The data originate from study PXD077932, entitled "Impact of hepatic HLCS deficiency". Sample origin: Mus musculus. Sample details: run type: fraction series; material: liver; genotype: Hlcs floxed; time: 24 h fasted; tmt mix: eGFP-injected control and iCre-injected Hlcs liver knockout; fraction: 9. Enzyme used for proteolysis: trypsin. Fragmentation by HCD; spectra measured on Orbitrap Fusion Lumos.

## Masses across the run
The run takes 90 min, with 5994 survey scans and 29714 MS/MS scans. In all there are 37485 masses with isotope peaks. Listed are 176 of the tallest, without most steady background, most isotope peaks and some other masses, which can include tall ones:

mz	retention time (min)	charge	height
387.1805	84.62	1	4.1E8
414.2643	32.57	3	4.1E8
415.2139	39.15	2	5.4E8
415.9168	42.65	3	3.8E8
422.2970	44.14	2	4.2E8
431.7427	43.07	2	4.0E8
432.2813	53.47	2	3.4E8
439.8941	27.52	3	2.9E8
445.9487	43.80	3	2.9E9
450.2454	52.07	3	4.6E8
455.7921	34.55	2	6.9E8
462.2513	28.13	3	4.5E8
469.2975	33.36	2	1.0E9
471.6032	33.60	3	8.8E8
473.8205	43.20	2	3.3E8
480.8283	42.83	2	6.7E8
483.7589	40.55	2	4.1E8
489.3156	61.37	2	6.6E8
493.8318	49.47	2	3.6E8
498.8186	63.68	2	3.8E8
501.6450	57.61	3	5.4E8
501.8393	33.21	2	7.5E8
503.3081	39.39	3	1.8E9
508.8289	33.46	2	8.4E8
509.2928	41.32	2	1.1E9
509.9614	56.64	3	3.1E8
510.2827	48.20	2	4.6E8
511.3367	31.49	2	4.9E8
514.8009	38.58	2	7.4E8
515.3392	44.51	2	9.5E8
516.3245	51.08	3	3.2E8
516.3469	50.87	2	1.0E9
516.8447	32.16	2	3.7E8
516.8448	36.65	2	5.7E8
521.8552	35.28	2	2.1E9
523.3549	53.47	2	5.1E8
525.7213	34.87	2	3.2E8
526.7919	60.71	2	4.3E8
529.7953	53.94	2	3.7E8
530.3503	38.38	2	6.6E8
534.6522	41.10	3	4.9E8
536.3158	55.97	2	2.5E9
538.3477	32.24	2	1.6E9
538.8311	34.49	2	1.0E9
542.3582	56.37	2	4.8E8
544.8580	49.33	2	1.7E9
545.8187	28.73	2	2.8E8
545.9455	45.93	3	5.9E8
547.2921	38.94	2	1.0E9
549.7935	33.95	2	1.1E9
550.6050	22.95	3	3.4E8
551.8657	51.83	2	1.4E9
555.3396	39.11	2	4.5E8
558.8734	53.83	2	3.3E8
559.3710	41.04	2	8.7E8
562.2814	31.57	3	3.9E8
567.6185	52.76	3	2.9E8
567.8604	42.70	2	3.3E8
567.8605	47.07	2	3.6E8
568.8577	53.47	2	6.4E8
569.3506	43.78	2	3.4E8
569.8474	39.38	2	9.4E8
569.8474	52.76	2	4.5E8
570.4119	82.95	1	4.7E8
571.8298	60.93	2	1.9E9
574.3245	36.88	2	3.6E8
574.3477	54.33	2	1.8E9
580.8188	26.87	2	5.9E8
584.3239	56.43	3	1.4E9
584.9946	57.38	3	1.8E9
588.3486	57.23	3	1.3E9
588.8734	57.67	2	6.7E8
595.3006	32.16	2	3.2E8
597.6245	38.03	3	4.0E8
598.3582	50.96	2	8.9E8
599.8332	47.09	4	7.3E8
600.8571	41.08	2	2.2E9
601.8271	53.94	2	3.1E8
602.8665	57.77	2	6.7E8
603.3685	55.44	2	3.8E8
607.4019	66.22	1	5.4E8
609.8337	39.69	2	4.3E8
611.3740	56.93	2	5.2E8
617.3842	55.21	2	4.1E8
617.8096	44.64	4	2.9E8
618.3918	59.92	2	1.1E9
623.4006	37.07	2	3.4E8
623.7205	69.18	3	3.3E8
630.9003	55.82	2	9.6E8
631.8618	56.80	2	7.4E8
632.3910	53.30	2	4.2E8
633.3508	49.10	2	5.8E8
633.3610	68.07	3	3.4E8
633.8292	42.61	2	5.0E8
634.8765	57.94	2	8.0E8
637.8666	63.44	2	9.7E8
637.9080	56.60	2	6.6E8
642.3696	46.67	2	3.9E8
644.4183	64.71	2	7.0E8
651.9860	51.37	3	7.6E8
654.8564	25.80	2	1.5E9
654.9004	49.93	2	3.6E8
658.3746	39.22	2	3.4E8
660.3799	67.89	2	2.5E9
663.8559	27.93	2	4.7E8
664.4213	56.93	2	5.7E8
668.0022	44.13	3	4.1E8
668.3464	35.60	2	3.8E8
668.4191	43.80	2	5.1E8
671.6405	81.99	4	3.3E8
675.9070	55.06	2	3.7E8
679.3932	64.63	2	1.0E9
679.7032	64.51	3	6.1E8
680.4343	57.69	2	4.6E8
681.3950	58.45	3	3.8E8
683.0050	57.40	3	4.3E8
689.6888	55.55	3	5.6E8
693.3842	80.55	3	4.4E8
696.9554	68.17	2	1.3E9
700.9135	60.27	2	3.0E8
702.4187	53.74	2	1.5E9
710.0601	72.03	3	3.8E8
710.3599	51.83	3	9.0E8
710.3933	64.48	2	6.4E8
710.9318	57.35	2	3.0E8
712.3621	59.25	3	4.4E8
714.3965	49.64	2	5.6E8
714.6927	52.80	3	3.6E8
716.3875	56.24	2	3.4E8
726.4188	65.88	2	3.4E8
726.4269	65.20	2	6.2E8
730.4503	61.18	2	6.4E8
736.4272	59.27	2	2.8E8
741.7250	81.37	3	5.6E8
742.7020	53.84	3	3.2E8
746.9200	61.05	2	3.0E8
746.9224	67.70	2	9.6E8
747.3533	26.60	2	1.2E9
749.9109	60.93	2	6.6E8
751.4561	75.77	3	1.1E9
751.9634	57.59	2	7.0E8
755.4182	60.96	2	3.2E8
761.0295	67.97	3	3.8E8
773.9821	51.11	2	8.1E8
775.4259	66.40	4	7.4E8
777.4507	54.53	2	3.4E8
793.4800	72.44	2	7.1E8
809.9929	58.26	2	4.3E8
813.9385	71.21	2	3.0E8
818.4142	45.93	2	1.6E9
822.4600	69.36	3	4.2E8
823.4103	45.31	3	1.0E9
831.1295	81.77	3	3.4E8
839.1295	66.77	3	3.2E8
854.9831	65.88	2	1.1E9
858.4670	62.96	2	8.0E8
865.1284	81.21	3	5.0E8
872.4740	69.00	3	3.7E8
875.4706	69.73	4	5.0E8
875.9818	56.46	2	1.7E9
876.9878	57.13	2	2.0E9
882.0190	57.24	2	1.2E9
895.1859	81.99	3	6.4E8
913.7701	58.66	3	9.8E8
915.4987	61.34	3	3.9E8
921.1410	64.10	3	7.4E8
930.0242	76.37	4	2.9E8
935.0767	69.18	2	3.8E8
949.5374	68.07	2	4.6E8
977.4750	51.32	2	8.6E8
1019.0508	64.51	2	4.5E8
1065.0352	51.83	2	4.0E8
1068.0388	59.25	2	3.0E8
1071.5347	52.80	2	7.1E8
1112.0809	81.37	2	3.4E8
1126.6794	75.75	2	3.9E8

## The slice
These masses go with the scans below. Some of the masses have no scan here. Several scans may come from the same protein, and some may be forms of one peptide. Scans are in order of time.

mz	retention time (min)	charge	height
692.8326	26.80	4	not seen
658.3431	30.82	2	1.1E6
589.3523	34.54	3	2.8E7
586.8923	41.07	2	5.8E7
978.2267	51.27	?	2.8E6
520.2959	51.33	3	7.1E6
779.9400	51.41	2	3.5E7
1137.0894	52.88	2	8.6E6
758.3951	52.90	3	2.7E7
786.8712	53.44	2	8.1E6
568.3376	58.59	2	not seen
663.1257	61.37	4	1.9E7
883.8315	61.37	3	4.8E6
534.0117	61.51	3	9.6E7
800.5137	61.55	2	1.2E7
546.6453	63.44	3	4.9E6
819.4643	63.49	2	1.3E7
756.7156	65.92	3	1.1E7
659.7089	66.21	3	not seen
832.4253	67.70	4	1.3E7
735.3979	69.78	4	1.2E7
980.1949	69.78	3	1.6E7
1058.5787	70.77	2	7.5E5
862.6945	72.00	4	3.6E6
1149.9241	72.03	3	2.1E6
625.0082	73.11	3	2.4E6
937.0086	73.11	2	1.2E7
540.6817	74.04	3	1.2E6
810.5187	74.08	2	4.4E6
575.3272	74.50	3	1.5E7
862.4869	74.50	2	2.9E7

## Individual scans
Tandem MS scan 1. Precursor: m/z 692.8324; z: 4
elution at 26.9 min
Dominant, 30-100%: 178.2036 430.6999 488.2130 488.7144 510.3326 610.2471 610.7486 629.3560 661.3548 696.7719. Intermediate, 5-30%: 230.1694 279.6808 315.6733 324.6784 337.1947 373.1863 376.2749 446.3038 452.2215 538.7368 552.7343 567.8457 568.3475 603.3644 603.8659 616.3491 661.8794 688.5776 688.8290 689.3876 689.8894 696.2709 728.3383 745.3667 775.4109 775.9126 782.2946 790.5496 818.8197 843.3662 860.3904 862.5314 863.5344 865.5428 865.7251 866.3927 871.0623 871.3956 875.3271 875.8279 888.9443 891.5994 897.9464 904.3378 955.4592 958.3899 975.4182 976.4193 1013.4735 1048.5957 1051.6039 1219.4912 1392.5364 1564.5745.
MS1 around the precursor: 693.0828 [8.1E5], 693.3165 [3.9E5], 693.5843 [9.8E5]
Possible sequences:
* (tmt)-ERDDDDEDGDGDADGATGK(tmt)K(tmt) [0.99]
Source protein: Methionine aminopeptidase 2 (Metap2, O08663)
Matched peaks: y6 2+ = 510.33 | b8 2+ M+1 = 610.75 | b6 2+ M+1 = 488.71 | b6 2+ = 488.21 | b8 2+ = 610.25 | b5 2+ = 430.70 | b4 2+ = 373.19 | y10 2+ M+1 = 689.89 | y8 2+ M+1 = 603.87 | intact tag = 230.17 | b12 2+ = 782.29 | prec-NH3 4+ M+1 = 688.83 | y10 2+ = 689.39 | y8 2+ = 603.36 | b10 2+ = 696.27 | prec-NH3 4+ = 688.58 | y1 = 376.27 | y12 2+ = 775.41 | y7 2+ M+1 = 568.35 | y7 2+ = 567.85 | b7 2+ = 552.73 | b3 2+ = 315.67 | b8 = 1219.49 | b6-NH3 = 958.39 | b14 2+ = 875.33 | y4 2+ = 446.30 | b4-NH3 = 728.34 | b5 = 860.39 | y3 = 790.55 | b6 = 975.42 | y4 = 891.60 | b5-NH3 = 843.37 | b4 = 745.37

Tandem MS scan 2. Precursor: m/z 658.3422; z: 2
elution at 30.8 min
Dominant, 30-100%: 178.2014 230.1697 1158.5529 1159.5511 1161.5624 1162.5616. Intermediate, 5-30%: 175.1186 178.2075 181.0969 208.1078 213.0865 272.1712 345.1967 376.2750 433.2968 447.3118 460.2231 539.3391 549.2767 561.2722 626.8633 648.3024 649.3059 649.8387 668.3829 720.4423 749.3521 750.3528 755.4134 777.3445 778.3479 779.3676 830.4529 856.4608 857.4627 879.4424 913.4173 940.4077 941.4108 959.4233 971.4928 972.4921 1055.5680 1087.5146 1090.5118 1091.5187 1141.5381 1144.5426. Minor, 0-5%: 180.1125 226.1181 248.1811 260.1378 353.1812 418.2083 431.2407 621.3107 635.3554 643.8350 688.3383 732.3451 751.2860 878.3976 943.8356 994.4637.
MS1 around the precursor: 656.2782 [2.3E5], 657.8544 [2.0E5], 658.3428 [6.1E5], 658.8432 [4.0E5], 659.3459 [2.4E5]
Possible sequences:
* (tmt)-DDTSEYK(tmt) [0.99]
Source protein: Son of sevenless homolog 1 (Sos1, Q62245)
Matched peaks: intact tag = 230.17 | y1 = 376.28 | b2 = 460.22 | b5 = 777.34 | b1 = 345.20 | y2 = 539.34 | y5 = 856.46 | b3 = 561.27 | y4 = 755.41 | y6 = 971.49 | b4 = 648.30 | a5 = 749.35 | y3 = 668.38 | b6 = 940.41

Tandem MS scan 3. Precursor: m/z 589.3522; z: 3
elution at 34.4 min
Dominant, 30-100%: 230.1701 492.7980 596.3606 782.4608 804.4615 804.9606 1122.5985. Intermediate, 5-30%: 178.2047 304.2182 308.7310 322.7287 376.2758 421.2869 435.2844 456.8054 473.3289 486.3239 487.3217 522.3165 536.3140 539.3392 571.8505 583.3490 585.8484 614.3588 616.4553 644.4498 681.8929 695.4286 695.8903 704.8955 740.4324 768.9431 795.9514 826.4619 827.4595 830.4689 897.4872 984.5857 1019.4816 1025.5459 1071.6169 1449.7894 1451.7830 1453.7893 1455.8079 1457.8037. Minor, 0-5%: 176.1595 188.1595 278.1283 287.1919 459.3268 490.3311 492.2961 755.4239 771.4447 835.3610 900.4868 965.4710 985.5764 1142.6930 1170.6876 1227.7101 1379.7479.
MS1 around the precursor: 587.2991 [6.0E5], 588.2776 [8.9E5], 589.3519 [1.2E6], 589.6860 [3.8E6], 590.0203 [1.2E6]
Possible sequences:
* (tmt)-GK(tmt)PQDSVGYK(tmt) [0.99]
Source protein: Microsomal triglyceride transfer protein large subunit (Mttp, O08601)
Matched peaks: b5 2+ = 492.80 | y5 = 782.46 | y3 = 596.36 | intact tag = 230.17 | y8 = 1122.60 | b6 2+ = 536.31 | y1 = 376.28 | b8 2+ = 614.36 | b5 = 984.59 | y6 = 897.49 | y2 = 539.34 | y4 = 695.43 | b2 2+ = 322.73 | b7 2+ = 585.85 | prec-H2O 3+ = 583.35 | b2 = 644.45 | b4 2+ = 435.28 | b9 2+ = 695.89 | y2-NH3 = 522.32 | a2 = 616.46 | b6 = 1071.62 | y9 2+ = 740.43 | y7 = 1025.55 | b1 = 287.19 | b8 = 1227.71 | a7 = 1142.69 | b7 = 1170.69

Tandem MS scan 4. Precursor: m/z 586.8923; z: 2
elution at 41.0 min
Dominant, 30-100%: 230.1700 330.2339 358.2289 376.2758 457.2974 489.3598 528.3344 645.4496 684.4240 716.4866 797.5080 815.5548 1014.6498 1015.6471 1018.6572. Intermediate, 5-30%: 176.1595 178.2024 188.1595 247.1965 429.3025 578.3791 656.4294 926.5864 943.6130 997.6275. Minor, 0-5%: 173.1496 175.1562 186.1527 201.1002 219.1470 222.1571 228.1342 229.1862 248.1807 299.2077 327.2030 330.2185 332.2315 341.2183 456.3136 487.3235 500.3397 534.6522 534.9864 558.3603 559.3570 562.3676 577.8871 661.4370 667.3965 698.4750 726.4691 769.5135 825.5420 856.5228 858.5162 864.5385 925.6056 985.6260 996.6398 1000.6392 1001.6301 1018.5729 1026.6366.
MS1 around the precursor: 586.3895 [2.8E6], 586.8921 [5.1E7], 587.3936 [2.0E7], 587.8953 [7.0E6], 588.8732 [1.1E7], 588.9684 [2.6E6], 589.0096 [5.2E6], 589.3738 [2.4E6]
Possible sequences:
* (tmt)-QVAGVIK(tmt) [0.95]
Source protein: Microsomal triglyceride transfer protein large subunit (Mttp, O08601)
Matched peaks: b1 = 358.23 | y5 = 716.49 | intact tag = 230.17 | b5 = 684.42 | y6 = 815.55 | y1 = 376.28 | b2 = 457.30 | y4 = 645.45 | y2 = 489.36 | b3 = 528.33 | a1 = 330.23 | b6 = 797.51 | a5 = 656.43 | a2 = 429.30 | prec-NH3 2+ = 578.38 | prec-H2O 2+ = 577.89 | int VAGV = 327.20 | int VAG = 228.13 | a6 = 769.51 | a3 = 500.34 | b5-NH3 = 667.40 | int AGVI = 341.22

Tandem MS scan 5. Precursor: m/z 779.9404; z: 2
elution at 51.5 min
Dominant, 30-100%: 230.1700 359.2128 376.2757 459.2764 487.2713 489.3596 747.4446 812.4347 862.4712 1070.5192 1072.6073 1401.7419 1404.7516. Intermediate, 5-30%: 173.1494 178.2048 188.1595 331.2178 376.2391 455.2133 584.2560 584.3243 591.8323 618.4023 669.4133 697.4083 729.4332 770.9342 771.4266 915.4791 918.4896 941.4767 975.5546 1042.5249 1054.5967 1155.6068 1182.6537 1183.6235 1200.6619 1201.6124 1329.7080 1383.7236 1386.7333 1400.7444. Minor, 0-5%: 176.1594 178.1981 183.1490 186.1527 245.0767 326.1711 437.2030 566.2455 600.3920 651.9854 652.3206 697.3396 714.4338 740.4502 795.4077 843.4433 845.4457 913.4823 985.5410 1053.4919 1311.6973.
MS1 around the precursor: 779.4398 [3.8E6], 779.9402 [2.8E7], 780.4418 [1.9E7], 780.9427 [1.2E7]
Possible sequences:
* (tmt)-EQPLDEELK(tmt) [0.99]
Source protein: Sodium/potassium-transporting ATPase subunit alpha-1 (Atp1a1, Q8VDN2)
Matched peaks: y7 = 1072.61 | b2 = 487.27 | b1 = 359.21 | b5 = 812.43 | intact tag = 230.17 | y4 = 747.44 | y1 = 376.28 | b7 = 1070.52 | y2 = 489.36 | a2 = 459.28 | y5 = 862.47 | a1 = 331.22 | y3 = 618.40 | b6 = 941.48 | y6 = 975.55 | prec-NH3 2+ = 771.43 | b4 = 697.41 | y8 = 1200.66 | a7 = 1042.52 | b3 = 584.32 | y8-H2O = 1182.65 | a4 = 669.41 | y4-H2O = 729.43 | prec-H2O 2+ = 770.93 | int PLDEE = 584.26 | y8-H2O 2+ = 591.83 | int PLDE = 455.21 | y7-H2O = 1054.60 | int PLD = 326.17 | a6 = 913.48 | int PLDEEL = 697.34 | y3-H2O = 600.39 | b5-NH3 = 795.41 | y5-NH3 = 845.45 | int DE = 245.08 | b7-NH3 = 1053.49

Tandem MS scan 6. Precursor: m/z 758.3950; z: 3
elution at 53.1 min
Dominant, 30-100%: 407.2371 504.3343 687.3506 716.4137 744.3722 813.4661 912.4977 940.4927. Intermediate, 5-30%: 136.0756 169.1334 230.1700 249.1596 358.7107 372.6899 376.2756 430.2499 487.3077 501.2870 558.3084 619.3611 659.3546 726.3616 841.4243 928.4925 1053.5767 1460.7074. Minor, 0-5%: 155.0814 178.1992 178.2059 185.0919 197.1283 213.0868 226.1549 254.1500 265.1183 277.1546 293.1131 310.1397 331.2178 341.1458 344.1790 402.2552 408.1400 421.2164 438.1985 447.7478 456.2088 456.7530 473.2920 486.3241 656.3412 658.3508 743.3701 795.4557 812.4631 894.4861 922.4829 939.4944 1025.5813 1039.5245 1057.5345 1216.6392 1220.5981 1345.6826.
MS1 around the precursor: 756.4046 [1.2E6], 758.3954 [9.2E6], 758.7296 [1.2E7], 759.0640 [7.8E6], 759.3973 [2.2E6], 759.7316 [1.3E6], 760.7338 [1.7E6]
Possible sequences:
* (tmt)-EAAGEGPVLYEDPPDQK(tmt) [0.99]
Source protein: DNA repair nuclease/redox regulator APEX1 (Apex1, P28352)
Matched peaks: b6 = 744.37 | y5 = 813.47 | b8 = 940.49 | y4 = 716.41 | y5 2+ = 407.24 | b5 = 687.35 | y2 = 504.33 | a8 = 912.50 | b9 = 1053.58 | y3 = 619.36 | y4 2+ = 358.71 | b3 = 501.29 | imm. Y = 136.08 | b4 = 558.31 | intact tag = 230.17 | y1 = 376.28 | b7 = 841.42 | a5 = 659.35 | b12 = 1460.71 | int PV-CO = 169.13 | b2 = 430.25 | y2-NH3 = 487.31 | int LY-CO = 249.16 | y6 = 928.49 | b6-H2O = 726.36 | a9 = 1025.58 | int DP = 213.09 | y7 = 1057.53 | int YED = 408.14 | int YE = 293.11 | int DP-CO = 185.09 | b10 = 1216.64 | y8 = 1220.60 | y5-H2O = 795.46 | int LY = 277.15 | b11 = 1345.68 | int DPP = 310.14 | int YE-CO = 265.12 | a2 = 402.26 | y7-H2O = 1039.52 | int PPDQ = 438.20 | int PV = 197.13 | int GP = 155.08 | int GPV = 254.15 | y2-H2O = 486.32 | int PDQ = 341.15 | a1 = 331.22 | a3 = 473.29

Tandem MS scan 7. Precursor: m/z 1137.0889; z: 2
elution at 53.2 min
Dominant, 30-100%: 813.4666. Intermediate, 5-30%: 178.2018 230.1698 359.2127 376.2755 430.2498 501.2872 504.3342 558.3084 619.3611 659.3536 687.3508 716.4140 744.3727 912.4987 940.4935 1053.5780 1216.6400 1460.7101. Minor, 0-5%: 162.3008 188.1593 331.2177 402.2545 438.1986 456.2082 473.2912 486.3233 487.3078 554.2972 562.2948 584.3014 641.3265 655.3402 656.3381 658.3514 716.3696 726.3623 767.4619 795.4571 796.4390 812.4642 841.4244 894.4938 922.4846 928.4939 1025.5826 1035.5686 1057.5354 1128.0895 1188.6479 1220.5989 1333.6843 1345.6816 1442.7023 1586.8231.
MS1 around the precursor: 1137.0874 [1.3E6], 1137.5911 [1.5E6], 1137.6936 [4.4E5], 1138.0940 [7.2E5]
The same neutral mass as scan 6, at another charge and at about the same time. Recurring here: scan 6's y1, y2, y3, y4, y5, y6, y7 and y8.
Possible sequences:
* (tmt)-EAAGEGPVLYEDPPDQK(tmt) [0.99]
Source protein: DNA repair nuclease/redox regulator APEX1 (Apex1, P28352)
Matched peaks: y5 = 813.47 | b12 = 1460.71 | y2 = 504.33 | b5 = 687.35 | intact tag = 230.17 | y4 = 716.41 | b8 = 940.49 | b9 = 1053.58 | b6 = 744.37 | a8 = 912.50 | b1 = 359.21 | b2 = 430.25 | b3 = 501.29 | a5 = 659.35 | b4 = 558.31 | y1 = 376.28 | y3 = 619.36 | b10 = 1216.64 | b7 = 841.42 | y8 = 1220.60 | y5-H2O = 795.46 | b11 = 1345.68 | y2-NH3 = 487.31 | a1 = 331.22 | a2 = 402.25 | a9 = 1025.58 | b12-H2O = 1442.70 | y7 = 1057.54 | y2-H2O = 486.32 | a3 = 473.29 | y6 = 928.49 | a10 = 1188.65 | y9 = 1333.68 | y5-NH3 = 796.44 | b9-H2O = 1035.57 | y12 = 1586.82 | b6-H2O = 726.36 | prec-H2O 2+ = 1128.09 | int PPDQ = 438.20

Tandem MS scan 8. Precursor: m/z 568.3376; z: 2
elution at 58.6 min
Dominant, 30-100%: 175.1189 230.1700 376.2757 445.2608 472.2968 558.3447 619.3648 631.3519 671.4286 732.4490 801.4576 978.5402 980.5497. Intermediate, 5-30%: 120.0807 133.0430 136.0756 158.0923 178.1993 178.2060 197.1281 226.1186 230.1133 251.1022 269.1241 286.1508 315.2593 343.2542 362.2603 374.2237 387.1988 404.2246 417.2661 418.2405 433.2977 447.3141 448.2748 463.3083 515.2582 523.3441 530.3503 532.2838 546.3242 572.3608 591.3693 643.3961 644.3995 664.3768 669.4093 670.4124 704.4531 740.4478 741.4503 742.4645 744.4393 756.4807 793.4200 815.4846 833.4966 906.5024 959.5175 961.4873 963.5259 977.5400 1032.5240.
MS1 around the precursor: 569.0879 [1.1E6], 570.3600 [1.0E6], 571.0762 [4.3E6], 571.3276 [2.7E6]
Possible sequences:
* (tmt)-LEFITQR [0.99]
Source protein: Macrophage colony-stimulating factor 1 receptor (Csf1r, P09581)
Matched peaks: intact tag = 230.17 | b3 = 619.36 | y1 = 175.12 | b2 = 472.30 | b4 = 732.45 | y5 = 664.38 | imm. F = 120.08 | b1 = 343.25 | y6 = 793.42 | b5 = 833.50 | a3 = 591.37 | b5-H2O = 815.48 | y2-NH3 = 286.15 | a1 = 315.26 | y3-NH3 = 387.20 | y1-NH3 = 158.09 | a4 = 704.45 | y3 = 404.22

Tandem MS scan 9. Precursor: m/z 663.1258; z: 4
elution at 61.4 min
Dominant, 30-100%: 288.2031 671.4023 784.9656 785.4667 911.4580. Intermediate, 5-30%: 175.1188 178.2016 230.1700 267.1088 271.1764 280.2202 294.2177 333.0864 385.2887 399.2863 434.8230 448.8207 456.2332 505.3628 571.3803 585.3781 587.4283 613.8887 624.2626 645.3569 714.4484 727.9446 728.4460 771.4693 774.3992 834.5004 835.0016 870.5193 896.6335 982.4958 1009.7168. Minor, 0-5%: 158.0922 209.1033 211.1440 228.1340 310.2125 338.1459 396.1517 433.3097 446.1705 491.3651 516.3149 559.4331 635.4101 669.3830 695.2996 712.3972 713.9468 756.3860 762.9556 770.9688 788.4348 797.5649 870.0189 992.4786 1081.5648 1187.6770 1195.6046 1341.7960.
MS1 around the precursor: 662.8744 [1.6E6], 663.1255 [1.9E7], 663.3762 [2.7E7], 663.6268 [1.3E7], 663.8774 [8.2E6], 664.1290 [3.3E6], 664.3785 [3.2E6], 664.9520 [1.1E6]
Possible sequences:
* (tmt)-K(tmt)PLVLC(cam)GDLNVAHEEIDLR [0.99]
Source protein: DNA repair nuclease/redox regulator APEX1 (Apex1, P28352)
Matched peaks: b8 2+ = 671.40 | y2 = 288.20 | b10 2+ M+1 = 785.47 | b10 2+ = 784.97 | y7 = 911.46 | y6 = 774.40 | y8 = 982.50 | b4 2+ = 448.82 | b9 2+ M+1 = 728.45 | b9 2+ = 727.94 | b5 2+ = 505.36 | b1 = 587.43 | intact tag = 230.17 | b3 2+ = 399.29 | y1 = 175.12 | y5 = 645.36 | b6 2+ = 585.38 | b11 2+ M+1 = 835.00 | b12 2+ M+1 = 870.52 | int C(cam)GD = 333.09 | b4 = 896.63 | b11 2+ = 834.50 | b1 2+ = 294.22 | b7 2+ = 613.89 | y2-NH3 = 271.18 | b5 = 1009.72 | y7 2+ = 456.23 | int HE = 267.11 | y9 = 1081.56 | b12 2+ = 870.02 | int AH = 209.10 | b3 = 797.56 | y6-H2O = 756.39 | y4 = 516.31 | int LN = 228.13 | int PL = 211.14 | b8 = 1341.80 | int AHE = 338.15 | y10 = 1195.60 | int PLV = 310.21 | a1 = 559.43 | int LC(cam)GD = 446.17 | int HEE = 396.15 | y1-NH3 = 158.09

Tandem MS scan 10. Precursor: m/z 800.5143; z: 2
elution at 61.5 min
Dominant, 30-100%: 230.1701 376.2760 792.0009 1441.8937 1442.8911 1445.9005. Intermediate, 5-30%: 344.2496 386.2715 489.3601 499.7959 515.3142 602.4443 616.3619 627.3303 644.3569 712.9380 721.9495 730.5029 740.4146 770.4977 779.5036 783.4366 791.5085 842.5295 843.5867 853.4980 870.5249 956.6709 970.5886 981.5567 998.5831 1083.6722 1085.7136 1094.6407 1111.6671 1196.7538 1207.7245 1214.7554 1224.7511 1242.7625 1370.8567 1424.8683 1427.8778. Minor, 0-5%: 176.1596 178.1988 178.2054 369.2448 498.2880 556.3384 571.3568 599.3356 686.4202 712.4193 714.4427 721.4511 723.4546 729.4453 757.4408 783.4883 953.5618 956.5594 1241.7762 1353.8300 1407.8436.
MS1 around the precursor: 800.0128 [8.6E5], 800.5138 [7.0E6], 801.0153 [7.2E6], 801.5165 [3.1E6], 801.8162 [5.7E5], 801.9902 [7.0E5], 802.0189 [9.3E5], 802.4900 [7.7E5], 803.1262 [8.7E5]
Possible sequences:
* (tmt)-REEILQILK(tmt) [0.99]
Source protein: Microsomal triglyceride transfer protein large subunit (Mttp, O08601)
Matched peaks: prec-NH3 2+ = 792.00 | y1 = 376.28 | intact tag = 230.17 | b6-NH3 = 981.56 | y2 = 489.36 | b6 = 998.58 | a7 = 1083.67 | y8-H2O = 1196.75 | b8 = 1224.75 | b3 = 644.36 | b5-NH3 = 853.50 | b3-NH3 = 627.33 | b4-NH3 = 740.41 | b7-NH3 = 1094.64 | y8 = 1214.76 | y3 = 602.44 | prec-H2O 2+ = 791.51 | b7 = 1111.67 | b1 = 386.27 | y5 = 843.59 | y6 = 956.67 | y4 = 730.50 | b5 = 870.52 | b6 2+ = 499.80 | b8-NH3 = 1207.72 | y7 = 1085.71 | b2 = 515.31 | a6 = 970.59 | a5 = 842.53 | a3 = 616.36 | b4 = 757.44 | b2-NH3 = 498.29 | b7 2+ = 556.34 | a4 = 729.45

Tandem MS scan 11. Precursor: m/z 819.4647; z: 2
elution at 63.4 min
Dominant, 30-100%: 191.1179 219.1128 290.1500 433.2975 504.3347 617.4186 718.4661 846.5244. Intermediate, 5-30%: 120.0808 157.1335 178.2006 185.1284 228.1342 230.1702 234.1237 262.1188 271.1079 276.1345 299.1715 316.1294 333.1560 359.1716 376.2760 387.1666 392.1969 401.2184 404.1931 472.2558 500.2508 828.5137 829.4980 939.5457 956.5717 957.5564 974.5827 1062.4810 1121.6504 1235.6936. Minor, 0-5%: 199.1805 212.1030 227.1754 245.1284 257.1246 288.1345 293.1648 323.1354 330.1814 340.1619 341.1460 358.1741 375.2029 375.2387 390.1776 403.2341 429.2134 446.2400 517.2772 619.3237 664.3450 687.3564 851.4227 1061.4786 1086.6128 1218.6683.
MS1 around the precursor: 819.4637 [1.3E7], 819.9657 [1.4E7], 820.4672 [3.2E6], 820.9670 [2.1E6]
Possible sequences:
* AFALNFQQTIAGK(tmt) [0.99]
Source protein: Microsomal triglyceride transfer protein large subunit (Mttp, O08601)
Matched peaks: y3 = 504.33 | y2 = 433.30 | y5 = 718.47 | b2 = 219.11 | y4 = 617.42 | b3 = 290.15 | y6 = 846.52 | a2 = 191.12 | intact tag = 230.17 | y7 = 974.58 | imm. F = 120.08 | y8 = 1121.65 | y6-NH3 = 829.50 | y1 = 376.28 | y7-NH3 = 957.56 | y9 = 1235.69 | int ALN = 299.17 | y6-H2O = 828.51 | int LN = 228.13 | int NF = 262.12 | b5-NH3 = 500.25 | int FQ = 276.13 | int NF-CO = 234.12 | y7-H2O = 956.57 | int AL-CO = 157.13 | int AL = 185.13 | int FQQ = 404.19 | int LNF = 375.20 | int FALN = 446.24 | int NFQ = 390.18 | int QQ = 257.12 | b6 = 664.35 | y9-NH3 = 1218.67 | int QQT-H2O = 340.16 | b5 = 517.28 | int QQT = 358.17 | b4 = 403.23 | a4 = 375.24

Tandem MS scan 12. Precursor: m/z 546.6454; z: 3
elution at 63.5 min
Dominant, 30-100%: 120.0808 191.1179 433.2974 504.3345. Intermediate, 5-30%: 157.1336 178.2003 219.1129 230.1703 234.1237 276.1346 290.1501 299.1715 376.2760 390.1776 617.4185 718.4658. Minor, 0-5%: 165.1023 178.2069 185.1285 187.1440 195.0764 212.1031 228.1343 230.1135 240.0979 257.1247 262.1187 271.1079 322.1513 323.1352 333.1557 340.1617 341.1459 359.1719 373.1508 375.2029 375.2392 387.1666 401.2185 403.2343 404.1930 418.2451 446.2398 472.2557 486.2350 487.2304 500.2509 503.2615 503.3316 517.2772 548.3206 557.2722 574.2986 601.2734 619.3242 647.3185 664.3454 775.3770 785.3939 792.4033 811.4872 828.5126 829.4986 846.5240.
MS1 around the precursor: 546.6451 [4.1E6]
Same neutral mass as scan 11, in a different charge state and at about the same time. Recurring here: scan 11's b5, b6, y1, y2, y3, y4, y5 and y6.
Possible sequences:
* AFALNFQQTIAGK(tmt) [0.99]
Source protein: Microsomal triglyceride transfer protein large subunit (Mttp, O08601)
Matched peaks: y3 = 504.33 | y2 = 433.30 | imm. F = 120.08 | a2 = 191.12 | b2 = 219.11 | y4 = 617.42 | b3 = 290.15 | y1 = 376.28 | y5 = 718.47 | intact tag = 230.17 | int ALN = 299.17 | int FQ = 276.13 | int NF-CO = 234.12 | int AL-CO = 157.13 | int NFQ = 390.18 | b5-NH3 = 500.25 | b5 = 517.28 | b6 = 664.35 | int QT-H2O = 212.10 | int LN = 228.13 | int FALN = 446.24 | y6 = 846.52 | int NF = 262.12 | int AL = 185.13 | int FQQ = 404.19 | y6-H2O = 828.51 | int LNF = 375.20 | b4 = 403.23 | b6-NH3 = 647.32 | y6-NH3 = 829.50 | int QQ = 257.12 | b7-NH3 = 775.38 | a4 = 375.24 | b7 = 792.40 | int QT = 230.11 | int LNFQ = 503.26

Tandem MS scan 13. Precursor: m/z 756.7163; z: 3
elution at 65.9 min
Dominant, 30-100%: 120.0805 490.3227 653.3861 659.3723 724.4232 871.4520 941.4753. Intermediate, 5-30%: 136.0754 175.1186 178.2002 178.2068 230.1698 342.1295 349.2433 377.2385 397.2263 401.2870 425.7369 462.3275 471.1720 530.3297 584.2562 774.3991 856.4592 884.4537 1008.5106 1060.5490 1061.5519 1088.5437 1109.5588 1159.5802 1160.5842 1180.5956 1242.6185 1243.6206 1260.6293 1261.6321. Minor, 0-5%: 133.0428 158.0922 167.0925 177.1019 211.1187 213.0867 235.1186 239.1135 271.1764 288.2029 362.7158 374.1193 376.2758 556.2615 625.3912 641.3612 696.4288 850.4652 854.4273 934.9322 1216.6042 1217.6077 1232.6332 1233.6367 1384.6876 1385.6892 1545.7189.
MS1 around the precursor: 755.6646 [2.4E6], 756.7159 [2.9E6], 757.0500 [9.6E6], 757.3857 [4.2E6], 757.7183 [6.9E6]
Possible sequences:
* (tmt)-FLYAC(cam)GFATHPDEELLR [0.99]
Source protein: Microsomal triglyceride transfer protein large subunit (Mttp, O08601)
Matched peaks: y7 = 871.45 | b6 = 941.48 | b3 = 653.39 | y5 = 659.37 | imm. F = 120.08 | b2 = 490.32 | b4 = 724.42 | b7 = 1088.54 | b1 = 377.24 | b5 = 884.45 | y1 = 175.12 | b8 M+1 = 1160.58 | b8 = 1159.58 | y8 = 1008.51 | intact tag = 230.17 | int PDEE = 471.17 | a7 M+1 = 1061.55 | y6 = 774.40 | a7 = 1060.55 | y9 = 1109.56 | b9 M+1 = 1261.63 | y4 = 530.33 | y3 = 401.29 | int PDEEL = 584.26 | imm. Y = 136.08 | a5 = 856.46 | b9 = 1260.63 | y10 = 1180.60 | int PDE = 342.13 | a1 = 349.24 | b9-H2O = 1242.62 | a2 = 462.33 | a3 = 625.39 | y7-NH3 = 854.43 | imm. C(cam) = 133.04 | int TH = 239.11 | int PD = 213.09 | int DEE = 374.12 | y2-NH3 = 271.18 | y12 M+1 = 1385.69 | a9 M+1 = 1233.64 | y5-H2O = 641.36 | y1-NH3 = 158.09 | a9 = 1232.63 | y2 = 288.20 | int TH-CO = 211.12 | int HP = 235.12 | a4 = 696.43 | y12 = 1384.69

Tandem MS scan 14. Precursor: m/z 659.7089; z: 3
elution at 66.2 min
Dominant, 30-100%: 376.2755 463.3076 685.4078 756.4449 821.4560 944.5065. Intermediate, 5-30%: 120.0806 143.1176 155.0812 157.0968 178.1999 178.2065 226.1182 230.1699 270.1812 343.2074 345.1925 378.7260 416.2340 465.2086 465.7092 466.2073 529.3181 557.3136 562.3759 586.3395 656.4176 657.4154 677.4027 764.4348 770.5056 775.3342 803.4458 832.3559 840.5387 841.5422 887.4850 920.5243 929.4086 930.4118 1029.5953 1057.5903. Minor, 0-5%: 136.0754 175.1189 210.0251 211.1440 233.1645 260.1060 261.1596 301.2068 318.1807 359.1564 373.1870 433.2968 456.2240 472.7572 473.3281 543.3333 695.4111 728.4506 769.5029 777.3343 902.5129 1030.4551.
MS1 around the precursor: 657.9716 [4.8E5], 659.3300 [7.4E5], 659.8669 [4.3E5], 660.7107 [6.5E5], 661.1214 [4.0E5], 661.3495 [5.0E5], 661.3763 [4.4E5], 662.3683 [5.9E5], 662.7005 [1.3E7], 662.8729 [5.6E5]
Possible sequences:
* (tmt)-ADIGVAMGIVGSDVSK(tmt) [0.99]
Source protein: Sodium/potassium-transporting ATPase subunit alpha-1 (Atp1a1, Q8VDN2)
Matched peaks: b8 = 944.51 | b6 = 756.44 | y2 = 463.31 | b5 = 685.41 | y6 = 821.46 | y1 = 376.28 | b4 = 586.34 | intact tag = 230.17 | y3 = 562.38 | y7 = 920.52 | b7 = 887.49 | b9 = 1057.59 | y5 = 764.43 | a5 = 657.42 | y4 = 677.40 | b2 = 416.23 | b3 = 529.32 | a9 = 1029.60 | int IGV = 270.18 | y6-H2O = 803.45 | int GV = 157.10 | int AMG = 260.11 | int AMGI = 373.19 | a6 = 728.45 | int VGSD = 359.16 | b1 = 301.21 | y7-H2O = 902.51

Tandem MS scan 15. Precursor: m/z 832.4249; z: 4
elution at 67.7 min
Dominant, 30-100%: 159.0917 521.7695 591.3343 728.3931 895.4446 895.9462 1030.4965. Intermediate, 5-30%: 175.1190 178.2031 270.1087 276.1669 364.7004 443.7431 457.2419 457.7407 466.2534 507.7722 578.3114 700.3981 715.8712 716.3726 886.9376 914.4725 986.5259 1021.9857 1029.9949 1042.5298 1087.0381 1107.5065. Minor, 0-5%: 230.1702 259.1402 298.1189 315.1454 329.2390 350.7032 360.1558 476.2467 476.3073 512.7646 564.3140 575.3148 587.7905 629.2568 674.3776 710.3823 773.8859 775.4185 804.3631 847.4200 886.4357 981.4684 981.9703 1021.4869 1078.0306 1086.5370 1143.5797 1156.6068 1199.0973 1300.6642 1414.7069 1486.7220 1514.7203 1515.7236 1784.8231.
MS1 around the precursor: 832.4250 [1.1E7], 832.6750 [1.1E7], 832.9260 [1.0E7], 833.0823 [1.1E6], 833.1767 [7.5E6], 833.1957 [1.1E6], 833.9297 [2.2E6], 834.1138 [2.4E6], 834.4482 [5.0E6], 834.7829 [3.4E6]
Possible sequences:
* (tmt)-VFDHWQILPGDPFDNSSRPSQVVAETR [0.99]
Source protein: Elongation factor 2 (Eef2, P58252)
Matched peaks: y16 2+ M+1 = 895.95 | y16 2+ = 895.44 | b4 = 728.39 | b6 2+ = 521.77 | b3 = 591.33 | y19 2+ M+1 = 1030.50 | imm. W = 159.09 | y13 2+ M+1 = 716.37 | y13 2+ = 715.87 | b5 2+ = 457.74 | y19 2+ = 1029.99 | y2 = 276.17 | y9 = 986.53 | b4 2+ = 364.70 | y16-NH3 2+ = 886.94 | a4 = 700.40 | b5 = 914.47 | int PGD = 270.11 | b7 2+ = 578.31 | y1 = 175.12 | b6 = 1042.53 | y19-NH3 2+ M+1 = 1021.99 | int WQ = 315.15 | y18 2+ M+1 = 981.97 | b1 = 329.24 | y19-NH3 2+ = 1021.49 | b2 = 476.31 | y20 2+ = 1086.54 | b6-H2O 2+ = 512.76 | intact tag = 230.17 | y4 = 476.25 | int DPF = 360.16 | y6 = 674.38 | y18 2+ = 981.47 | y5 = 575.31 | b4-H2O = 710.38 | y20-NH3 2+ = 1078.03 | y2-NH3 = 259.14 | int PGDPFD = 629.26 | y16-H2O 2+ = 886.44

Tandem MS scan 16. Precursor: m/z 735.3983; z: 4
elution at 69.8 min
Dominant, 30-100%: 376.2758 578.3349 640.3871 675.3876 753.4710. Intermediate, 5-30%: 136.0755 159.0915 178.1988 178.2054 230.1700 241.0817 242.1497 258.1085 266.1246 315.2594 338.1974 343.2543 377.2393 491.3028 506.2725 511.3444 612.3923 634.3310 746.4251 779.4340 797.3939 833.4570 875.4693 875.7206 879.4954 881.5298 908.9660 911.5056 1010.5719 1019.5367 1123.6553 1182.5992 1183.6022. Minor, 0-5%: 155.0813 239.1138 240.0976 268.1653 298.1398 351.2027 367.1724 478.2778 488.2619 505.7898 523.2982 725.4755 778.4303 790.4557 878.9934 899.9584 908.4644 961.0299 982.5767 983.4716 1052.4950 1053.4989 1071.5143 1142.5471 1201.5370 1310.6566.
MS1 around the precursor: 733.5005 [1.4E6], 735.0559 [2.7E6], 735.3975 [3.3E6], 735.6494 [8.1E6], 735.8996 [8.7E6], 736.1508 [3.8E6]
Possible sequences:
* (tmt)-LPAELQELPGLTHQYWSAPSDK(tmt) [0.99]
Source protein: DNA repair nuclease/redox regulator APEX1 (Apex1, P28352)
Matched peaks: b4 = 640.39 | y4 = 675.39 | b5 = 753.47 | y1 = 376.28 | y3 = 578.33 | b7 = 1010.57 | b1 = 343.25 | intact tag = 230.17 | b3 = 511.34 | y6 = 833.46 | y4 2+ = 338.20 | y5 = 746.43 | b6 = 881.53 | y7 = 1019.54 | y2 = 491.30 | int QE = 258.11 | int PGLTHQ = 634.33 | y8 M+1 = 1183.60 | a1 = 315.26 | b8 = 1123.66 | y8 = 1182.60 | int PGLTH = 506.27 | b14 2+ M+1 = 879.50 | int LQ = 242.15 | a4 = 612.39 | imm. Y = 136.08 | int HQ = 266.12 | imm. W = 159.09 | a7 = 982.58 | y14 2+ = 908.46 | int QE-H2O = 240.10 | int THQ = 367.17 | int LPG = 268.17 | int PG = 155.08 | int PAE = 298.14 | a5 = 725.48 | y9 = 1310.66 | b14 2+ = 878.99 | int TH = 239.11 | y14-NH3 2+ = 899.96

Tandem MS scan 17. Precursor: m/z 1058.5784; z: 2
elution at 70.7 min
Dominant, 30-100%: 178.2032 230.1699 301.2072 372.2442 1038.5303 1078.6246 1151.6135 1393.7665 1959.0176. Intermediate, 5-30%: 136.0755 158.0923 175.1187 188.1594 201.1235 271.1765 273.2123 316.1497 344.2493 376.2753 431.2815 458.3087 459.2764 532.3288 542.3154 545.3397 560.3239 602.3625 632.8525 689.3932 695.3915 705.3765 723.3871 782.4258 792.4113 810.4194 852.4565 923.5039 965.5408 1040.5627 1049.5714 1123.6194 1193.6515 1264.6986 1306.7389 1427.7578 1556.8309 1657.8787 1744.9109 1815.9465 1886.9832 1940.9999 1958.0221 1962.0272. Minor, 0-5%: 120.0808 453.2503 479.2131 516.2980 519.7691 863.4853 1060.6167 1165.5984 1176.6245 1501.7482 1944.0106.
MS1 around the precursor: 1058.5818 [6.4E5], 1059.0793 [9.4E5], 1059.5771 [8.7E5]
Possible sequences:
* (tmt)-AASTYSLDILYSGSGILR [0.99]
Source protein: Microsomal triglyceride transfer protein large subunit (Mttp, O08601)
Matched peaks: b8 = 1038.53 | y10 = 1078.62 | intact tag = 230.17 | b1 = 301.21 | y13 = 1393.77 | b2 = 372.24 | b9 = 1151.61 | y1 = 175.12 | y14 = 1556.83 | y16 = 1744.91 | b10 = 1264.70 | b5 = 723.39 | y11 = 1193.65 | b4 = 560.32 | b3 = 459.28 | b6 = 810.42 | y9 = 965.54 | y17 = 1815.95 | y15 = 1657.88 | a1 = 273.21 | y7 = 689.39 | y12 = 1306.74 | prec-H2O 2+ = 1049.57 | y8 = 852.46 | a2 = 344.25 | a5 = 695.39 | y6 = 602.36 | imm. Y = 136.08 | a3 = 431.28 | b6-H2O = 792.41 | a4 = 532.33 | b7 = 923.50 | int SLD = 316.15 | y2-NH3 = 271.18 | a6 = 782.43 | b4-H2O = 542.32 | y4 = 458.31 | b11 = 1427.76 | y5 = 545.34 | y1-NH3 = 158.09 | b5-H2O = 705.38 | a9 = 1123.62 | int SL = 201.12 | y10-H2O = 1060.62 | y11-NH3 = 1176.62 | int YSLD = 479.21

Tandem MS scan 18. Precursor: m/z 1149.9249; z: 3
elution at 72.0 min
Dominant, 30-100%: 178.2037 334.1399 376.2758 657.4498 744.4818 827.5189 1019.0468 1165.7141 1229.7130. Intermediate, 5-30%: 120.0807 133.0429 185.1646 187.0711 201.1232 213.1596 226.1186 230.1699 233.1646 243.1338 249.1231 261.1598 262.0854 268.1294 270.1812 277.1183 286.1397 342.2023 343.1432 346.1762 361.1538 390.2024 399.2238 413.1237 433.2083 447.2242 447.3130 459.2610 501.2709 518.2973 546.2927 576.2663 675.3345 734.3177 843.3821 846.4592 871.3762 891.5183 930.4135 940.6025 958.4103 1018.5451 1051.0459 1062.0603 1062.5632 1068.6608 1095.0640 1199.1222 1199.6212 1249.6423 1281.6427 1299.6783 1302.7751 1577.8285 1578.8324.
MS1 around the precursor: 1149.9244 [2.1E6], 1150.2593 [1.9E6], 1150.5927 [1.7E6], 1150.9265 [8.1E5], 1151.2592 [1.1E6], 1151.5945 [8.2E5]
Possible sequences:
* LVGEFLEVTC(cam)ISPTFIC(cam)DHPQIM(ox)SPLAK(tmt) [0.90]
Source protein: Lysine--tRNA ligase (Kars1, Q99MN1)
Matched peaks: y9-CH4SO = 1165.71 | y4 = 657.45 | y1 = 376.28 | int GEF = 334.14 | y6-CH4SO = 827.52 | y5 = 744.48 | y9 = 1229.71 | y2 = 447.31 | intact tag = 230.17 | imm. F = 120.08 | a2 = 185.16 | b5 = 546.29 | int VGE = 286.14 | y7-CH4SO = 940.60 | int EFL = 390.20 | int GEFL = 447.22 | int VGEF = 433.21 | int PTFIC(cam)D = 734.32 | b4 = 399.22 | y12-CH4SO M+1 = 1578.83 | b2 = 213.16 | y8-CH4SO = 1068.66 | y10-CH4SO = 1302.78 | b3 = 270.18 | a5 = 518.30 | int VTC(cam)-H2O = 343.14 | int VTC(cam) = 361.15 | int PTF = 346.18 | y12-CH4SO = 1577.83 | int LEV = 342.20 | int C(cam)DH = 413.12 | int VGE-H2O = 268.13 | int PTFI = 459.26 | y6 = 891.52 | imm. C(cam) = 133.04

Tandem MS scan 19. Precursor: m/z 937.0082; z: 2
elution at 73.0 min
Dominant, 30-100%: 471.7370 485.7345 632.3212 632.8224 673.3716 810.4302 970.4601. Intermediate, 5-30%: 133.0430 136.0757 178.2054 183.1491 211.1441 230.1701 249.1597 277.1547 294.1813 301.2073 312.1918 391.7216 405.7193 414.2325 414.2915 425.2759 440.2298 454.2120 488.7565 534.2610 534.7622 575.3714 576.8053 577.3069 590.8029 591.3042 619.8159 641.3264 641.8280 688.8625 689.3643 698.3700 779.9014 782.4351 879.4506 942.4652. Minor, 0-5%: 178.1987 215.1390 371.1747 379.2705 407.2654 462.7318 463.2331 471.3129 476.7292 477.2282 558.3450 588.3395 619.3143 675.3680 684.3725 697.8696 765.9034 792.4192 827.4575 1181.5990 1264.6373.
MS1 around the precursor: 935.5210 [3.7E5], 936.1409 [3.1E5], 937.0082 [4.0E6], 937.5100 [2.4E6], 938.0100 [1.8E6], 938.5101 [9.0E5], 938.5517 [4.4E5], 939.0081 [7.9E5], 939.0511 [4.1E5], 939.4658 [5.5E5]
Possible sequences:
* (tmt)-ALGSDHC(cam)PITLYLAL [0.99]
Source protein: DNA repair nuclease/redox regulator APEX1 (Apex1, P28352)
Matched peaks: b7 2+ = 485.73 | b5 = 673.37 | b10-H2O 2+ = 632.32 | b6 = 810.43 | b7 = 970.46 | b9 2+ M+1 = 591.30 | a7 = 942.47 | int PIT-H2O = 294.18 | b9 2+ = 590.80 | b10 2+ M+1 = 641.83 | b8 2+ M+1 = 534.76 | b8 2+ = 534.26 | int PIT = 312.19 | a6 = 782.44 | b10 2+ = 641.33 | intact tag = 230.17 | int PITL = 425.28 | b1 = 301.21 | imm. C(cam) = 133.04 | b11-H2O 2+ = 688.86 | b2 = 414.29 | imm. Y = 136.08 | int C(cam)PI = 371.17 | b11 2+ = 697.87 | b7-H2O 2+ M+1 = 477.23 | b4 = 558.35 | b7-H2O 2+ = 476.73 | b3 = 471.31 | int PITLY = 588.34 | b6-H2O = 792.42

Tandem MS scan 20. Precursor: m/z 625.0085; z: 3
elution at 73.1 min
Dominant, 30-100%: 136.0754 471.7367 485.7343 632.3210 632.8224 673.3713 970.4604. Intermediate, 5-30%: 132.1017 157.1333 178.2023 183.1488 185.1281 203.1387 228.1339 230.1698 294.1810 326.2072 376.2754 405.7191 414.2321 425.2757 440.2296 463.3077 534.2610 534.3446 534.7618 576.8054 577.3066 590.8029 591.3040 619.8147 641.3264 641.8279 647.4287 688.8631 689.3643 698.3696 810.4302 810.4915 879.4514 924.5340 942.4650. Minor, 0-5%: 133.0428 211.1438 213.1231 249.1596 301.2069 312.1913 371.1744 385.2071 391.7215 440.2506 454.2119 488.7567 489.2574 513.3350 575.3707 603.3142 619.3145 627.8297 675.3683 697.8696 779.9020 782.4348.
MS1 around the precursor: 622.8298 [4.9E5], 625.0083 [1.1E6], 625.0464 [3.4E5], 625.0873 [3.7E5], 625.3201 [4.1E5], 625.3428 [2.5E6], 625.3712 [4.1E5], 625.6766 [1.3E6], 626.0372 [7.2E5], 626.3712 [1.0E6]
The same neutral mass as scan 19, in a different charge state and at about the same time. Recurring here: that scan's b5, b6, b7, b7 2+, b8 2+, b9 2+, b10 2+ and b11 2+.
Possible sequences:
* (tmt)-ALGSDHC(cam)PITLYLAL [0.99]
Source protein: DNA repair nuclease/redox regulator APEX1 (Apex1, P28352)
Matched peaks: b7 2+ = 485.73 | b10-H2O 2+ = 632.32 | b5 = 673.37 | imm. Y = 136.08 | b7 = 970.46 | b6 = 810.43 | int PIT-H2O = 294.18 | b9 2+ = 590.80 | b6 2+ = 405.72 | y1 = 132.10 | y2 = 203.14 | a7 = 942.47 | b8 2+ M+1 = 534.76 | b8 2+ = 534.26 | b10 2+ = 641.33 | intact tag = 230.17 | y2-H2O = 185.13 | int PITL = 425.28 | b11-H2O 2+ = 688.86 | int PIT = 312.19 | imm. C(cam) = 133.04 | a6 = 782.43 | b11 2+ = 697.87 | b1 = 301.21 | int C(cam)PI = 371.17

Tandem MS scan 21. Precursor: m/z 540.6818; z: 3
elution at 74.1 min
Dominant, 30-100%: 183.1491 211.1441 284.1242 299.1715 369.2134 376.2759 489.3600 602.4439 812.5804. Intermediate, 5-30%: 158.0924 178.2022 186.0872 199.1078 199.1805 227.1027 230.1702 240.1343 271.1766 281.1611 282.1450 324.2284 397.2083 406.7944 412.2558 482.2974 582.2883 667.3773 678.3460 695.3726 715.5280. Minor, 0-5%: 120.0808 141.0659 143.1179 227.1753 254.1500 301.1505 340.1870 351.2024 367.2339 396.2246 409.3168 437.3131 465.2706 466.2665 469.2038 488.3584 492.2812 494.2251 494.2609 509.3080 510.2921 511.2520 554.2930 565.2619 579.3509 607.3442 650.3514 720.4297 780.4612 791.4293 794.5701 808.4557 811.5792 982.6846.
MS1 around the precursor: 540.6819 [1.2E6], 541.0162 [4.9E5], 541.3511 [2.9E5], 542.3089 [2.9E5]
Possible sequences:
* NALLPEGIPLLLK(tmt) [0.99]
Source protein: Microsomal triglyceride transfer protein large subunit (Mttp, O08601)
Matched peaks: y2 = 489.36 | y5 = 812.58 | y3 = 602.44 | y1 = 376.28 | int PEG = 284.12 | b3 = 299.17 | int LP-CO = 183.15 | int LP = 211.14 | y4 = 715.53 | int LPEG = 397.21 | int PE = 227.10 | b2 = 186.09 | a2 = 158.09 | intact tag = 230.17 | int LLP = 324.23 | b7 = 695.37 | b4 = 412.26 | a7 = 667.38 | b3-NH3 = 282.15 | int PE-CO = 199.11 | a3 = 271.18 | y5 2+ = 406.79 | int LL-CO = 199.18 | b7-NH3 = 678.35 | b3-H2O = 281.16 | b8 = 808.46 | b5 = 509.31 | int LL = 227.18 | b8-NH3 = 791.43 | y7 = 982.68 | int PEGIPL = 607.34 | int PEGIP = 494.26 | int IPLL = 437.31 | b5-NH3 = 492.28 | a8 = 780.46 | int LPE = 340.19

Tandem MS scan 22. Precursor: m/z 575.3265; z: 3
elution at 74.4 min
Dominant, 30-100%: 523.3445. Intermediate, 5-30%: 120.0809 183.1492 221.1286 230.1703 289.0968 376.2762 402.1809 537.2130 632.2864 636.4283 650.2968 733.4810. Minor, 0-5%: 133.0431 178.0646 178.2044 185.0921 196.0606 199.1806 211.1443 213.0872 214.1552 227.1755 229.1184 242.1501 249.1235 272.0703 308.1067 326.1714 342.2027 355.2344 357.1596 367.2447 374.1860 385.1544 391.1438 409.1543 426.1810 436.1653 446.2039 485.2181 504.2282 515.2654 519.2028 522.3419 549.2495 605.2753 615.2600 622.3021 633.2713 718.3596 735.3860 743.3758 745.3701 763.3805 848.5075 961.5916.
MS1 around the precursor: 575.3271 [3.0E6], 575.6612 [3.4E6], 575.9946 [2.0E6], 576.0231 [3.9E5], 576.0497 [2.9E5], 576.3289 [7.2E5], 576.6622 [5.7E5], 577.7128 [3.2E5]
Possible sequences:
* TFC(cam)QLILDPIFK(tmt) [0.99]
Source protein: Elongation factor 2 (Eef2, P58252)
Matched peaks: y2 = 523.34 | y1 = 376.28 | y4 = 733.48 | y3 = 636.43 | int C(cam)Q = 289.10 | int PI-CO = 183.15 | b5 = 650.30 | a2 = 221.13 | int C(cam)QL = 402.18 | b4 = 537.21 | intact tag = 230.17 | b5-H2O = 632.29 | imm. F = 120.08 | imm. C(cam) = 133.04 | b6 = 763.38 | b3 = 409.15 | b2 = 249.12 | int PI = 211.14 | a5 = 622.30 | int LD = 229.12 | int C(cam)QLI = 515.27 | int FC(cam)Q = 436.17 | y4 2+ = 367.24 | b6-H2O = 745.37 | y5 = 848.51 | b5-NH3 = 633.27 | int FC(cam) = 308.11 | int DP-CO = 185.09 | int LI-CO = 199.18 | b4-H2O = 519.20 | int FC(cam)QL = 549.25 | int DP = 213.09 | int QL = 242.15 | int LI = 227.18 | int LDP = 326.17 | int QLI = 355.23 | int ILD = 342.20 | b3-H2O = 391.14 | int QL-CO = 214.16 | a6 = 735.39 | y6 = 961.59

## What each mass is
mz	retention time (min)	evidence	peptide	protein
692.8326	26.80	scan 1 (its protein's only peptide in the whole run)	(tmt)-ERDDDDEDGDGDADGATGK(tmt)K(tmt)	Metap2 (rests on one peptide)
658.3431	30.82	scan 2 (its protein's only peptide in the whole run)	(tmt)-DDTSEYK(tmt)	Sos1 (rests on one peptide)
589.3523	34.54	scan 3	(tmt)-GK(tmt)PQDSVGYK(tmt)	Mttp
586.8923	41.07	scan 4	(tmt)-QVAGVIK(tmt)	Mttp
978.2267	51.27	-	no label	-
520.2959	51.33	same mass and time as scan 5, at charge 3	(tmt)-EQPLDEELK(tmt)	Atp1a1
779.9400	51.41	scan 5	(tmt)-EQPLDEELK(tmt)	Atp1a1
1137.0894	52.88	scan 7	(tmt)-EAAGEGPVLYEDPPDQK(tmt)	Apex1
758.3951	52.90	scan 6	(tmt)-EAAGEGPVLYEDPPDQK(tmt)	Apex1
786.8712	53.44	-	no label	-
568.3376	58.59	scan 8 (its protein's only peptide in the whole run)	(tmt)-LEFITQR	Csf1r (rests on one peptide)
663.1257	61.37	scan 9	(tmt)-K(tmt)PLVLC(cam)GDLNVAHEEIDLR	Apex1
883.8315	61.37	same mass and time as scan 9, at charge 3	(tmt)-K(tmt)PLVLC(cam)GDLNVAHEEIDLR	Apex1
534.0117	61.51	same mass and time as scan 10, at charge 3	(tmt)-REEILQILK(tmt)	Mttp
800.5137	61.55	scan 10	(tmt)-REEILQILK(tmt)	Mttp
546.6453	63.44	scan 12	AFALNFQQTIAGK(tmt)	Mttp
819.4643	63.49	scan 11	AFALNFQQTIAGK(tmt)	Mttp
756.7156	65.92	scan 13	(tmt)-FLYAC(cam)GFATHPDEELLR	Mttp
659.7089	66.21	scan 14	(tmt)-ADIGVAMGIVGSDVSK(tmt)	Atp1a1
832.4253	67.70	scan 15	(tmt)-VFDHWQILPGDPFDNSSRPSQVVAETR	Eef2
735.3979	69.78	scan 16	(tmt)-LPAELQELPGLTHQYWSAPSDK(tmt)	Apex1
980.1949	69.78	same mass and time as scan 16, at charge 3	(tmt)-LPAELQELPGLTHQYWSAPSDK(tmt)	Apex1
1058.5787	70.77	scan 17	(tmt)-AASTYSLDILYSGSGILR	Mttp
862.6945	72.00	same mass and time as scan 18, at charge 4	LVGEFLEVTC(cam)ISPTFIC(cam)DHPQIM(ox)SPLAK(tmt)	Kars1
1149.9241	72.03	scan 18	LVGEFLEVTC(cam)ISPTFIC(cam)DHPQIM(ox)SPLAK(tmt)	Kars1
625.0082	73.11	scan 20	(tmt)-ALGSDHC(cam)PITLYLAL	Apex1
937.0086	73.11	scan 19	(tmt)-ALGSDHC(cam)PITLYLAL	Apex1
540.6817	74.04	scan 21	NALLPEGIPLLLK(tmt)	Mttp
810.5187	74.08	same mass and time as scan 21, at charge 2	NALLPEGIPLLLK(tmt)	Mttp
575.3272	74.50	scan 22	TFC(cam)QLILDPIFK(tmt)	Eef2
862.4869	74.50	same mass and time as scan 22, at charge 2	TFC(cam)QLILDPIFK(tmt)	Eef2

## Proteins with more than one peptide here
- Scans 3, 4, 10, 11, 12, 13, 17 and 21: 7 peptides of Microsomal triglyceride transfer protein large subunit (Mttp, O08601). These scans cover residues 49-58, 237-249, 272-278, 341-349, 393-409, 479-491 and 626-643 of its 894 residues.
- Scans 5 and 14: 2 peptides of Sodium/potassium-transporting ATPase subunit alpha-1 (Atp1a1, Q8VDN2). These scans cover residues 527-535 and 728-743 of its 1023 residues.
- Scans 6, 7, 9, 16, 19 and 20: 4 peptides of DNA repair nuclease/redox regulator APEX1 (Apex1, P28352). These scans cover residues 35-51, 103-124, 202-220 and 303-317 of its 317 residues.
- Scans 15 and 22: 2 peptides of Elongation factor 2 (Eef2, P58252). These scans cover residues 288-299 and 813-839 of its 858 residues.